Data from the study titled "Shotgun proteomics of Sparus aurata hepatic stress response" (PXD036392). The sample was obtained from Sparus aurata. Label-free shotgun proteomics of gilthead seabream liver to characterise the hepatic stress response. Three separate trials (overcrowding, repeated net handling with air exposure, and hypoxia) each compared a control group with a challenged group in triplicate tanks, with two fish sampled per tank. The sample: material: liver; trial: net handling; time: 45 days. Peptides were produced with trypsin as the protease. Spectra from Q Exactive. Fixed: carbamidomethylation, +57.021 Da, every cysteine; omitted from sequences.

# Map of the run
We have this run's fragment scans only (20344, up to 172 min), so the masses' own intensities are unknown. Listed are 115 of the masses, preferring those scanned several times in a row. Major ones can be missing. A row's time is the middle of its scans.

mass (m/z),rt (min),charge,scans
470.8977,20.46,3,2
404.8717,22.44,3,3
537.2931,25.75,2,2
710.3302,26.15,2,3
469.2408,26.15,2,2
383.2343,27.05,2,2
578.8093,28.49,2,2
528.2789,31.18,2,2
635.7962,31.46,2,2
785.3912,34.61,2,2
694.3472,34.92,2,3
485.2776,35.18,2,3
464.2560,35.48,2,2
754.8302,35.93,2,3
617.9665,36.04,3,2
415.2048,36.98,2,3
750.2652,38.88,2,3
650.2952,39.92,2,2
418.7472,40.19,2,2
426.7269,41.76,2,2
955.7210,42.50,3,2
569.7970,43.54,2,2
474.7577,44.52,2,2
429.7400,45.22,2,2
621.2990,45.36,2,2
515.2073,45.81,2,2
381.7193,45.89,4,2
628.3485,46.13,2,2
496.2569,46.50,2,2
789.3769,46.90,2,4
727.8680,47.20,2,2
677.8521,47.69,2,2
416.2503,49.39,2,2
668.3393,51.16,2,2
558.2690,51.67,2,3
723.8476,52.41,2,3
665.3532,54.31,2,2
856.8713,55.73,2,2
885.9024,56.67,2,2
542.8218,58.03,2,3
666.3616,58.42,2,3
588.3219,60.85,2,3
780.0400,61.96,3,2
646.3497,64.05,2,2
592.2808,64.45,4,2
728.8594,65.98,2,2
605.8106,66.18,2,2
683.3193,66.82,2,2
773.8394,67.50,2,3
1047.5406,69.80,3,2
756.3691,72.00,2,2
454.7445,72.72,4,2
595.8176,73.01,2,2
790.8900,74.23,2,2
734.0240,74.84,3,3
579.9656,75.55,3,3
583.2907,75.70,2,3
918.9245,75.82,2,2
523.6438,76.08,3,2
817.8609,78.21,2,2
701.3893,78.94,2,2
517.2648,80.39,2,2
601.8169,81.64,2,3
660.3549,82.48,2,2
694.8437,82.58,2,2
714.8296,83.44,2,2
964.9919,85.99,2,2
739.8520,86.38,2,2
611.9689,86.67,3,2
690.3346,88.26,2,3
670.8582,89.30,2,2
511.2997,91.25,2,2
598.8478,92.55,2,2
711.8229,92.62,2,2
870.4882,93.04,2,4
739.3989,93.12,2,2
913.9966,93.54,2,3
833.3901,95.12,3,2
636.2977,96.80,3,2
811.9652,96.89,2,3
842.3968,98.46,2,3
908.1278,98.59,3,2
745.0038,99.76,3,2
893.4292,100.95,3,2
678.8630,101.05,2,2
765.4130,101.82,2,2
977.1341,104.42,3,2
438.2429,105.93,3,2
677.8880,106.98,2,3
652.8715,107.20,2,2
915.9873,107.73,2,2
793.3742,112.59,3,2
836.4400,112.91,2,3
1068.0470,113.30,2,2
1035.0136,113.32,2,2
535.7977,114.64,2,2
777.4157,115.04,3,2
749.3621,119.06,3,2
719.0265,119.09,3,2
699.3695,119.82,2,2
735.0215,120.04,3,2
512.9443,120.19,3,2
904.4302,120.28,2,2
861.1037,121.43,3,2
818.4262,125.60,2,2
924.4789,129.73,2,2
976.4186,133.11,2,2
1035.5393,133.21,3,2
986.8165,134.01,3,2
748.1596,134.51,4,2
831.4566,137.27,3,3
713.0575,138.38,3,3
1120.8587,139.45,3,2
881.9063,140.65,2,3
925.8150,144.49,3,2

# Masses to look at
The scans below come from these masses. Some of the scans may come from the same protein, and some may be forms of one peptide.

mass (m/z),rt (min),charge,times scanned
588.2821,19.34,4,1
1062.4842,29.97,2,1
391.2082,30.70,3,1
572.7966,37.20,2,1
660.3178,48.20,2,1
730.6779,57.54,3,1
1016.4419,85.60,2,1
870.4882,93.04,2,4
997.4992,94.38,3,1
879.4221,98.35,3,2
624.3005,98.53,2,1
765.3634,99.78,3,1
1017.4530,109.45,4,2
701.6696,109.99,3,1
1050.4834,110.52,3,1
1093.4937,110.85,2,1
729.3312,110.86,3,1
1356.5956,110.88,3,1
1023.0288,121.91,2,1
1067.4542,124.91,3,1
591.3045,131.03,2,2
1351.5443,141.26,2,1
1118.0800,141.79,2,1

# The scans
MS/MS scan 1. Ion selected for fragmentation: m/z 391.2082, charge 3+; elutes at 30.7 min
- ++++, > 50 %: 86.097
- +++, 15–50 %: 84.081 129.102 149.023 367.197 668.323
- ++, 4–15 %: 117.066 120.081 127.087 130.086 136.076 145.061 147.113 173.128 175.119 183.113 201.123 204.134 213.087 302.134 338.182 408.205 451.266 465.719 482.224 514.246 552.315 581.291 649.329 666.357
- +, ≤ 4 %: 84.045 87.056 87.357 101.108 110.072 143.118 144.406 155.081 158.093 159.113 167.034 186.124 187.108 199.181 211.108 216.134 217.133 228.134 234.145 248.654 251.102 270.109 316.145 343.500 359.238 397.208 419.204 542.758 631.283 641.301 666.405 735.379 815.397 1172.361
Matched peaks: 84.081 = imm K-NH3, 86.097 = imm L/I, 101.108 = a1, 120.081 = imm F, 129.102 = b2++, 136.076 = imm Y, 158.093 = y1-NH3, 175.119 = y1, 338.182 = y2, 451.266 = y3
Possible peptides:
- KKDFSDLYR	45%

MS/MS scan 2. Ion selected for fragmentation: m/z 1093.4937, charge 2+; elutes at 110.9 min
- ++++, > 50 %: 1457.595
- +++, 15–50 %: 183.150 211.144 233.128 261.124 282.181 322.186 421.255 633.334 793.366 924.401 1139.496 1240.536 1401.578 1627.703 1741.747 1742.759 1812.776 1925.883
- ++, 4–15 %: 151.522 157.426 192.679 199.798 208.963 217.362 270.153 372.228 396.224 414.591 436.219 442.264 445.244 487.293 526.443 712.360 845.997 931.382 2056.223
Matched peaks: 183.150 = int PI-CO, 211.144 = int PI, 233.128 = a2, 261.124 = b2, 282.181 = int PIA, 322.186 = y2, 396.224 = int PIAN, 421.255 = y3, 445.244 = b4, 633.334 = y5, 712.360 = b7-NH3, 793.366 = y6, 924.401 = y7, 1139.496 = y9, 1240.536 = y10, 1457.595 = y12, 1627.703 = y14, 1741.747 = y15, 1742.759 = y15 isotope, 1812.776 = y16, 1925.883 = y17
Possible peptides:
- YPIANGLGCTNTMCPDVFR	99%

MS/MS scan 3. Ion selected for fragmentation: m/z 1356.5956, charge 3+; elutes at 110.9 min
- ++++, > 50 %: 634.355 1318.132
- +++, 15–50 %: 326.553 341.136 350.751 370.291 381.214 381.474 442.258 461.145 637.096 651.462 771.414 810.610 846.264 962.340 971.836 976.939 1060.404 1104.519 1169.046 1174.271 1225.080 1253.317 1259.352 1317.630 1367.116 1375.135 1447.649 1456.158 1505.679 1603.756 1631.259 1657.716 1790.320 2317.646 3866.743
Matched peaks: 381.214 = y3, 461.145 = int CQGD, 634.355 = y6, 771.414 = y7, 846.264 = b9-H2O, 976.939 = y17++, 1060.404 = b11, 1104.519 = y20++, 1225.080 = y22++, 1318.132 = y24++, 1375.135 = y25++, 1631.259 = y30++
Possible peptides:
- DSCQGDSGGPVVCNGELQGVVSWGYGCAERDHPGVYAK	90%

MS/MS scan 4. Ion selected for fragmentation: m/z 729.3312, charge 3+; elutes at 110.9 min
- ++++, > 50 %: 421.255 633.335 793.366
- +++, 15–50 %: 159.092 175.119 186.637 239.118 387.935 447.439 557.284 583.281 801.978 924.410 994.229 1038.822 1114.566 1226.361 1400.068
The same neutral mass as scan 2, in a different charge state and at about the same time. Recurring here: that scan's y3, y5, y6 and y7.
Matched peaks: 175.119 = y1, 421.255 = y3, 633.335 = y5, 793.366 = y6, 924.410 = y7
Possible peptides:
- YPIANGLGCTNTMCPDVFR	90%

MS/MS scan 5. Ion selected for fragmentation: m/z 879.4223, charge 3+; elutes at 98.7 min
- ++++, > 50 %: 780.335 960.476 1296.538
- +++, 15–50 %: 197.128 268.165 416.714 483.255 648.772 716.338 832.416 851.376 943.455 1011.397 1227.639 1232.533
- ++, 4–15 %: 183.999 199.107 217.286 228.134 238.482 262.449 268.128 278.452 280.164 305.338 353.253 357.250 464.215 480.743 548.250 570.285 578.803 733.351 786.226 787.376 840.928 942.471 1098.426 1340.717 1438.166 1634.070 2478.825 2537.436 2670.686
Matched peaks: 197.128 = int PV, 199.107 = int PT, 228.134 = a3, 268.165 = int PVA, 464.215 = int NSYV, 483.255 = b5, 548.250 = y5-CH4SO, 570.285 = b6, 648.772 = y12++, 716.338 = y7-CH4SO, 733.351 = b7, 780.335 = y7, 787.376 = y8-CH4SO, 832.416 = b8, 851.376 = y8, 942.471 = b9-H2O, 943.455 = b9-NH3, 960.476 = b9, 1011.397 = y9, 1098.426 = y10, 1227.639 = b12, 1232.533 = y12-CH4SO, 1296.538 = y12, 1340.717 = b13
Possible peptides:
- PASLNSYVQPVALPTSCAPAGTM[Oxidation]CK	80%
- PASLNSYVQPVALPTSCAP[Oxidation]AGTMCK	10%
Positional isomers that this scan does not fully resolve.

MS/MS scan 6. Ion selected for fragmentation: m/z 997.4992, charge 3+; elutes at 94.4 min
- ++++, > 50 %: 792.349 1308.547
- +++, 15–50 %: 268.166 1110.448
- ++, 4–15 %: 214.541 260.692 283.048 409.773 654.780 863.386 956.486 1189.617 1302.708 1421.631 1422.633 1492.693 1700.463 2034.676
Matched peaks: 268.166 = int PVA, 654.780 = y12++, 792.349 = y7, 863.386 = y8, 1110.448 = y10, 1302.708 = b12, 1308.547 = y12, 1421.631 = y13, 1422.633 = y13 isotope
Possible peptides:
- LSKPATLNSYVQPVALPTSCAPAGTMCR	90%

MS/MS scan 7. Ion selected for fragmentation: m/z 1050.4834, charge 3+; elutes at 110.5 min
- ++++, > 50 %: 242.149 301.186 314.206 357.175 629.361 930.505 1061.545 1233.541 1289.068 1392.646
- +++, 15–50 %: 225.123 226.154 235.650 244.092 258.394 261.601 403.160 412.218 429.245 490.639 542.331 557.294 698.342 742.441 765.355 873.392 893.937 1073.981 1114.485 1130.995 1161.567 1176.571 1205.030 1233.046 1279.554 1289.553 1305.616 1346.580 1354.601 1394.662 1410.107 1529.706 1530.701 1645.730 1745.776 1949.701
Matched peaks: 226.154 = y2-H2O, 242.149 = int LQ, 244.092 = int QD, 301.186 = y3, 314.206 = b3, 357.175 = int LQD, 412.218 = y4-NH3, 429.245 = y4, 542.331 = y5, 557.294 = b5, 629.361 = y6, 742.441 = y7, 765.355 = y14++, 873.392 = y16++, 930.505 = y9, 1061.545 = y10, 1073.981 = y19++, 1130.995 = y20++, 1176.571 = y11, 1233.046 = y22++, 1233.541 = y22++ isotope, 1305.616 = y12, 1392.646 = y13, 1410.107 = y25-NH3++, 1529.706 = y14, 1530.701 = y14 isotope, 1745.776 = y16
Possible peptides:
- TVLQDQGFNCQLTDHSEDMGMISIQGPK	99%

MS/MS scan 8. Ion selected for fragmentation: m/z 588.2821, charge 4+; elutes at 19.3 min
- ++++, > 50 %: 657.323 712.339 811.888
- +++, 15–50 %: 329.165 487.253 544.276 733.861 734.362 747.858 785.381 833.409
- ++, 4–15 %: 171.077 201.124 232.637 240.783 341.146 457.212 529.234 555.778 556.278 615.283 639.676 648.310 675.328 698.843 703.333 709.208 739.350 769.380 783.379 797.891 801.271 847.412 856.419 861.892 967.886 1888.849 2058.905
Matched peaks: 171.077 = int P[Oxidation]G, 329.165 = y7++, 341.146 = int PGGE, 457.212 = b5, 487.253 = y5, 544.276 = y6, 615.283 = b7, 648.310 = b14++, 657.323 = y7, 703.333 = b16-H2O++, 712.339 = b8, 739.350 = b17-NH3++, 747.858 = b17++, 783.379 = b9, 785.381 = y9, 811.888 = b19++, 847.412 = b20++, 856.419 = y10
Possible peptides:
- GGRGETGPAGRP[Oxidation]GEAGAAGAP[Oxidation]GPGGEK	35%

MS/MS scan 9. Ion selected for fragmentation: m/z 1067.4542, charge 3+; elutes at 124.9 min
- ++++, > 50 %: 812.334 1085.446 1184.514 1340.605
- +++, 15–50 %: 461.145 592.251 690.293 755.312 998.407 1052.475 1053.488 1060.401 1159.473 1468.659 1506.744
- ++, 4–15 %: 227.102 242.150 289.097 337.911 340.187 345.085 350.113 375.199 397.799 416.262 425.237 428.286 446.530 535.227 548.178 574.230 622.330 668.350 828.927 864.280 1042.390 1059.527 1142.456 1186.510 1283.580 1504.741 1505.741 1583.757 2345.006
Matched peaks: 242.150 = int LQ, 289.097 = int CQ, 345.085 = b3-H2O, 375.199 = y3, 461.145 = int CQGD, 535.227 = y4, 548.178 = b5, 592.251 = y5, 755.312 = y6, 812.334 = y7, 864.280 = b9, 998.407 = y8, 1042.390 = b11-H2O, 1060.401 = b11, 1085.446 = y9, 1159.473 = b12, 1184.514 = y10, 1283.580 = y11, 1340.605 = y12, 1468.659 = y13
Possible peptides:
- DSCQGDSGGPVVCNGELQGVVSWGYGCAER	99%

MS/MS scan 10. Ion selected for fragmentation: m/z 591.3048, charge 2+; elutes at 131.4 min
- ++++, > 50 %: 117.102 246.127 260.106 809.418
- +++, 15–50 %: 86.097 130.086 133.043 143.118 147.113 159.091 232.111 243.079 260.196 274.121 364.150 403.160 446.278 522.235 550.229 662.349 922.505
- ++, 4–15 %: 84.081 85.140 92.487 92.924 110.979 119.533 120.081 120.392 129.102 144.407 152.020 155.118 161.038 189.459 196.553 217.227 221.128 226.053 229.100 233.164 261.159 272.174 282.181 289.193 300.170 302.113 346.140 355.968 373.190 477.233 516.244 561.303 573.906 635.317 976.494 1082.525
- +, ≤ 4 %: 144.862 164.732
Matched peaks: 84.081 = imm K-NH3, 86.097 = imm L/I, 120.081 = imm F, 129.102 = y1-H2O, 130.086 = y1-NH3, 133.043 = imm C(cam), 147.113 = y1, 159.091 = imm W, 232.111 = a2, 233.164 = int IF-CO, 246.127 = int CI-CO, 260.106 = b2, 260.196 = y2, 261.159 = int IF, 272.174 = int WL-CO, 274.121 = int CI, 300.170 = int WL, 302.113 = int DW, 346.140 = int FTD-H2O, 364.150 = int FTD, 373.190 = b3, 403.160 = int TDW, 446.278 = y3, 477.233 = int IFTD, 516.244 = int TDWL, 522.235 = int CIFT, 550.229 = int FTDW, 561.303 = y4, 662.349 = y5, 809.418 = y6, 922.505 = y7, 1082.525 = y8
Possible peptides:
- VCIFTDWLK	99%

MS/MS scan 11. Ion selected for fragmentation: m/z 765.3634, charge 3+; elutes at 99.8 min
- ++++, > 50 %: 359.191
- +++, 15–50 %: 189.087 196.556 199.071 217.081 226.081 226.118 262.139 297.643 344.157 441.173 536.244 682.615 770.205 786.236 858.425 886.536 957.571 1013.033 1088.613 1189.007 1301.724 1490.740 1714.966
Matched peaks: 262.139 = y2, 858.425 = y14++, 1490.740 = y12
Possible peptides:
- SSSESTPQYCHLNPFLLADK	60%

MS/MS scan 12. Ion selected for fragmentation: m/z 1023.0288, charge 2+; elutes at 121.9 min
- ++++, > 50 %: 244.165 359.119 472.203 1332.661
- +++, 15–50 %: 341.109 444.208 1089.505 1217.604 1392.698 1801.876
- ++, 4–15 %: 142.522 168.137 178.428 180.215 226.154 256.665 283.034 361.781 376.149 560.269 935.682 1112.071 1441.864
Matched peaks: no ion series assigned
Possible peptides: unidentified

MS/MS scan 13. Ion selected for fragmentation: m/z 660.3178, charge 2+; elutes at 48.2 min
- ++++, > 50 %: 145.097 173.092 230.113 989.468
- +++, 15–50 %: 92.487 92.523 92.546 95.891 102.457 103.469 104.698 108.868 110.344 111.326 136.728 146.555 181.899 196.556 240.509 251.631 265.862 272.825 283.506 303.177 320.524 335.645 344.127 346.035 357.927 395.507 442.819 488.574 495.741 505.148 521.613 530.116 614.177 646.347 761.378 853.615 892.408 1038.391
Matched peaks: 145.097 = a2, 173.092 = b2, 230.113 = b3, 303.177 = y2, 344.127 = int PMD, 646.347 = y5, 761.378 = y6, 892.408 = y7, 989.468 = y8
Possible peptides:
- TAGTPMDLTEQR	99%

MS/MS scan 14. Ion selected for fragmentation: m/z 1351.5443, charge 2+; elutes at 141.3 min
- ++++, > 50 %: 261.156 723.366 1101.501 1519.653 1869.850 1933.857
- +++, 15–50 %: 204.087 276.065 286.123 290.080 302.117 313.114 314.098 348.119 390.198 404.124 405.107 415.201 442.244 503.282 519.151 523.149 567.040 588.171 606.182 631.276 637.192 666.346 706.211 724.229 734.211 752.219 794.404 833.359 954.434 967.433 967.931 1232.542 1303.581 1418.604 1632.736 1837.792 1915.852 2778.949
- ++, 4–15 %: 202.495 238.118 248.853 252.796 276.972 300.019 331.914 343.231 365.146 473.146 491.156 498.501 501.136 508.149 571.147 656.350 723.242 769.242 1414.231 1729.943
Matched peaks: 261.156 = y3, 276.065 = b2, 290.080 = int CE, 302.117 = int PGM[Oxidation], 365.146 = int NSY, 390.198 = y4, 404.124 = int CEN, 405.107 = b3, 415.201 = int PGM[Oxidation]I, 491.156 = a4, 501.136 = b4-H2O, 503.282 = y5, 519.151 = b4, 588.171 = b5-H2O, 606.182 = b5, 631.276 = int PGM[Oxidation]ITD, 666.346 = y6, 723.366 = y7, 752.219 = b6-NH3, 769.242 = b6, 794.404 = y8, 954.434 = y9, 967.433 = y18++, 967.931 = y18++ isotope, 1101.501 = y10, 1232.542 = y11, 1303.581 = y12, 1418.604 = y13, 1519.653 = y14, 1632.736 = y15, 1869.850 = y18-CH4SO, 1915.852 = y18-H2O, 1933.857 = y18
Possible peptides:
- DCENSYPGM[Oxidation]ITDAMFCAGYLEGGK	98%

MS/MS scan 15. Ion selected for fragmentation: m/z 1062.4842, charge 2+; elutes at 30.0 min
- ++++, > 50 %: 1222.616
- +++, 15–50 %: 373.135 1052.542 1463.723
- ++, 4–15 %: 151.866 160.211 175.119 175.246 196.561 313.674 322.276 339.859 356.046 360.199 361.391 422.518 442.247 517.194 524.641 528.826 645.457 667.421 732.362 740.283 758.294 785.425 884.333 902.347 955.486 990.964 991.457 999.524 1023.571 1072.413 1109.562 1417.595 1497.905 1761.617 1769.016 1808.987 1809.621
Matched peaks: 175.119 = y1, 360.199 = y3, 373.135 = int P[Oxidation]GSD, 517.194 = b6, 732.362 = y16++, 785.425 = y8, 884.333 = b11-H2O, 902.347 = b11, 955.486 = y10, 1052.542 = y11, 1072.413 = b13, 1109.562 = y12, 1222.616 = y13, 1463.723 = y16
Possible peptides:
- GSP[Oxidation]GSDGSP[Oxidation]GAP[Oxidation]GPP[Oxidation]GPSGIAGQR	35%

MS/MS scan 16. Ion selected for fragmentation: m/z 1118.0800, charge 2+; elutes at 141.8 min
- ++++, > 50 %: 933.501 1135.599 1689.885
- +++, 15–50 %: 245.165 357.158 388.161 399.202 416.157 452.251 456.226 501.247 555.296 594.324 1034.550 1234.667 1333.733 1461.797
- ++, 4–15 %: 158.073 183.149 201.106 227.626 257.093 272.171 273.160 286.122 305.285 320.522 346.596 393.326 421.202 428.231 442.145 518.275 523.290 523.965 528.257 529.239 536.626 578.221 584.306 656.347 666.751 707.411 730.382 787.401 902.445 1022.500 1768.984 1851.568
Matched peaks: 286.122 = int PMG, 357.158 = int PMGA, 399.202 = b5, 452.251 = y4, 456.226 = int PMGAV, 523.290 = y5, 528.257 = b6-H2O, 529.239 = b6-NH3, 555.296 = int PMGAVV, 594.324 = y6, 707.411 = y7, 933.501 = y9, 1034.550 = y10, 1135.599 = y11, 1234.667 = y12, 1333.733 = y13, 1461.797 = y15, 1689.885 = y17
Possible peptides:
- GIGNGFPMGAVVTTPEIAASFAK	99%

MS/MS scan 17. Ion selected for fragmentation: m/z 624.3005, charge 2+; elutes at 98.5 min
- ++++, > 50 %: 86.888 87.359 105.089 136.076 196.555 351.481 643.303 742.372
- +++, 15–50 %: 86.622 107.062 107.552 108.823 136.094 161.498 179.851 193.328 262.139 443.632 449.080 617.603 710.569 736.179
Matched peaks: 136.076 = imm Y, 262.139 = y2, 643.303 = y5, 742.372 = y6
Possible peptides:
- INDYVFSFDK	90%

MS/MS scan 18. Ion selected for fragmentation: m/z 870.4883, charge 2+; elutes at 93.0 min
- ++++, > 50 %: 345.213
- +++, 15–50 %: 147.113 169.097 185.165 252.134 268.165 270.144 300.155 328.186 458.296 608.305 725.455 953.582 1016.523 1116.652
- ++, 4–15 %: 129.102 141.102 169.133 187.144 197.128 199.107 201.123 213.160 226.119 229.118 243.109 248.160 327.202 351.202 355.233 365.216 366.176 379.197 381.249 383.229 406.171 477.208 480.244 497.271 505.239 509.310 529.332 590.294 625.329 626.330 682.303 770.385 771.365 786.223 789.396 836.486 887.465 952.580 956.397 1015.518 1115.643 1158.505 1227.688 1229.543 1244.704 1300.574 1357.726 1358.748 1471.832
Matched peaks: 129.102 = y1-H2O, 141.102 = a2, 147.113 = y1, 169.097 = b2, 169.133 = int PV-CO, 197.128 = int PV, 199.107 = int PT, 226.119 = int QP, 243.109 = int NQ, 248.160 = y2, 252.134 = b3-H2O, 268.165 = int PVA, 270.144 = b3, 327.202 = y3-H2O, 328.186 = y3-NH3, 345.213 = y3, 355.233 = a4, 365.216 = b4-H2O, 381.249 = int PVAL, 383.229 = b4, 406.171 = int NQY, 458.296 = y4, 480.244 = b5-NH3, 497.271 = b5, 505.239 = int NQYV, 529.332 = y5, 608.305 = b6-NH3, 625.329 = b6, 725.455 = y7, 770.385 = b7-H2O, 771.365 = b7-NH3, 836.486 = y8-NH3, 887.465 = b8, 952.580 = y9, 1015.518 = b9, 1115.643 = y10
Possible peptides:
- PATLNQYVQPVALPTK	99%

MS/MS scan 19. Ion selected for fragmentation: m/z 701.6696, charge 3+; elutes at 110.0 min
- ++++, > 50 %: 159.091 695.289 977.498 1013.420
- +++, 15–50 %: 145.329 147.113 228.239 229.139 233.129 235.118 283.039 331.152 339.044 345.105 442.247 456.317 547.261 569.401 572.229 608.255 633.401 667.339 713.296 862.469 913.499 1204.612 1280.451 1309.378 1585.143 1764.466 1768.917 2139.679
Matched peaks: 147.113 = y1, 159.091 = imm W, 235.118 = b2, 331.152 = b3-H2O, 345.105 = int DND, 456.317 = y4-CH4SO, 569.401 = y5-CH4SO, 608.255 = b5-H2O, 633.401 = y5, 695.289 = b6-H2O, 713.296 = b6, 862.469 = y7, 913.499 = y8-CH4SO, 977.498 = y8, 1013.420 = b8, 1204.612 = y10
Possible peptides:
- HPNYNSWNIDNDIM[Oxidation]LIK	99%

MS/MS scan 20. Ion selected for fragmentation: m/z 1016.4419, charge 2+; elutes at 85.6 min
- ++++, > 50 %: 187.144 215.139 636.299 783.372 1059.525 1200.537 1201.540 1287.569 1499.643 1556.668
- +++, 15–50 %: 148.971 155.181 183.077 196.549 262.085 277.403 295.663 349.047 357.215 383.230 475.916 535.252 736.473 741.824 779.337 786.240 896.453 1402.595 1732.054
Matched peaks: 187.144 = a2, 215.139 = b2, 262.085 = int TC, 357.215 = y3-H2O, 535.252 = y4, 636.299 = y5, 783.372 = y6, 896.453 = y7, 1200.537 = y10, 1201.540 = y10 isotope, 1287.569 = y11, 1402.595 = y12, 1499.643 = y13, 1556.668 = y14
Possible peptides:
- TLTCGPDSGSCLFTCEVK	99%

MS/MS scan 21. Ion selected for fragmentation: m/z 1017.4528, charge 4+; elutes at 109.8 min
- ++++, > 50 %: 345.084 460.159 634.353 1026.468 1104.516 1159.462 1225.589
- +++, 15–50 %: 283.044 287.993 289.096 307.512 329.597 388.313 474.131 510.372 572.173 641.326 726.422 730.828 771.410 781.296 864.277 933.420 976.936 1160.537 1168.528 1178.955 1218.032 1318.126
Matched peaks: 289.096 = int CQ, 345.084 = b3-H2O, 460.159 = int CNGQ, 474.131 = b4-NH3, 634.353 = y6, 771.410 = y7, 864.277 = b9, 933.420 = y16++, 976.936 = y17++, 1026.468 = y18++, 1104.516 = y20++, 1159.462 = b12, 1225.589 = y11-NH3
Possible peptides:
- DSCQGDSGGPVVCNGQLQGVVSWGYGCAERDHPGVYAK	60%

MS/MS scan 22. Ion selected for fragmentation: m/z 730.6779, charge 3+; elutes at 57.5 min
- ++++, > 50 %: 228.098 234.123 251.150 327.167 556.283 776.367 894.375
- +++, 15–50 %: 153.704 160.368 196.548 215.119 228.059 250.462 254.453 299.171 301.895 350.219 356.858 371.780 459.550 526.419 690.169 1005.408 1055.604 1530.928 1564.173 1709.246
Matched peaks: 251.150 = b2, 350.219 = b3, 556.283 = y5, 776.367 = y7
Possible peptides:
- LHVSGFTDGGAGDSLGYHSGQK	60%

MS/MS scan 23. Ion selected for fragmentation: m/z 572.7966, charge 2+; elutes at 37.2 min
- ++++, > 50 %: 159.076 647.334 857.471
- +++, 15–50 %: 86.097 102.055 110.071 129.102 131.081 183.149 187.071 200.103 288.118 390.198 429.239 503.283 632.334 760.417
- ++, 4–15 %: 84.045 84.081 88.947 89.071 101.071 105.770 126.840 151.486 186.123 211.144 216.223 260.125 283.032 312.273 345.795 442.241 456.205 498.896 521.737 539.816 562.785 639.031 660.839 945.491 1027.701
Matched peaks: 84.045 = imm E-H2O, 84.081 = imm K-NH3, 86.097 = imm L/I, 102.055 = imm E, 129.102 = y1-H2O, 131.081 = a2, 159.076 = b2, 183.149 = int PI-CO, 187.071 = int GE, 211.144 = int PI, 260.125 = a3, 288.118 = b3, 390.198 = y4, 429.239 = y9++, 503.283 = y5, 647.334 = y7, 760.417 = y8, 857.471 = y9
Possible peptides:
- TGEPIGSLGGEK	99%

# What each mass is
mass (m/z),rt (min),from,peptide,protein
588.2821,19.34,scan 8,GGRGETGPAGRP[Oxidation]GEAGAAGAP[Oxidation]GPGGEK (only a guess),"COL1A1, if the peptide is right"
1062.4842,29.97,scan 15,GSP[Oxidation]GSDGSP[Oxidation]GAP[Oxidation]GPP[Oxidation]GPSGIAGQR (only a guess),"COL1A1, if the peptide is right"
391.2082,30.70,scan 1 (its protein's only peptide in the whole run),KKDFSDLYR (only a guess),"RECQL5, if the peptide is right (rests on one peptide)"
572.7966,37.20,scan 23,TGEPIGSLGGEK,WDR1
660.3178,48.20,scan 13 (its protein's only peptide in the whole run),TAGTPMDLTEQR,NDUFB3 (rests on one peptide)
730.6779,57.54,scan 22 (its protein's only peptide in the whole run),LHVSGFTDGGAGDSLGYHSGQK (uncertain),"MFAP4, if the peptide is right (rests on one peptide)"
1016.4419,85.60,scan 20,TLTCGPDSGSCLFTCEVK,Ig-like domain-containing protein (A0A671W098)
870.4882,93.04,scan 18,PATLNQYVQPVALPTK,a variant or close relative of trypsin (A0A671WLF8)
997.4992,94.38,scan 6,LSKPATLNSYVQPVALPTSCAPAGTMCR,trypsin (A0A671WLF8)
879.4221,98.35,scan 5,PASLNSYVQPVALPTSCAPAGTM[Oxidation]CK (site uncertain),a variant or close relative of trypsin (A0A671WLF8)
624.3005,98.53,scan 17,INDYVFSFDK,RARS1
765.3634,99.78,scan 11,SSSESTPQYCHLNPFLLADK (uncertain),"Arsenite methyltransferase (A0A671XKW9), if the peptide is right"
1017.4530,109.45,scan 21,DSCQGDSGGPVVCNGQLQGVVSWGYGCAERDHPGVYAK (uncertain),"trypsin (A0A671WLF8), if the peptide is right"
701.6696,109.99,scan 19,HPNYNSWNIDNDIM[Oxidation]LIK,trypsin (A0A671WLF8)
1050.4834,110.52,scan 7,TVLQDQGFNCQLTDHSEDMGMISIQGPK,SARDH
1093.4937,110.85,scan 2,YPIANGLGCTNTMCPDVFR,AGXT2
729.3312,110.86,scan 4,YPIANGLGCTNTMCPDVFR,AGXT2
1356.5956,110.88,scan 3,DSCQGDSGGPVVCNGELQGVVSWGYGCAERDHPGVYAK,trypsin (A0A671WLF8) (or a close relative)
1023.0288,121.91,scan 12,no label,-
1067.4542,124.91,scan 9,DSCQGDSGGPVVCNGELQGVVSWGYGCAER,trypsin (A0A671WLF8) (or a close relative)
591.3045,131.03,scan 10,VCIFTDWLK,a variant or close relative of trypsin (A0A671WLF8)
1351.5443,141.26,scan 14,DCENSYPGM[Oxidation]ITDAMFCAGYLEGGK,trypsin (A0A671WLF8)
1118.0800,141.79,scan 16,GIGNGFPMGAVVTTPEIAASFAK,AGXT2

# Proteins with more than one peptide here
- Scans 2, 4 and 16: 2 peptides of Alanine--glyoxylate aminotransferase 2, mitochondrial (AGXT2, A0A671W0F8). These scans cover residues 220-238 and 356-378 of its 516 residues.
- Scans 3, 5, 6, 9, 10, 14, 18 and 19: 8 peptides of trypsin (LOC115566653, A0A671WLF8) or of its close relatives. Scan 21 may belong here too.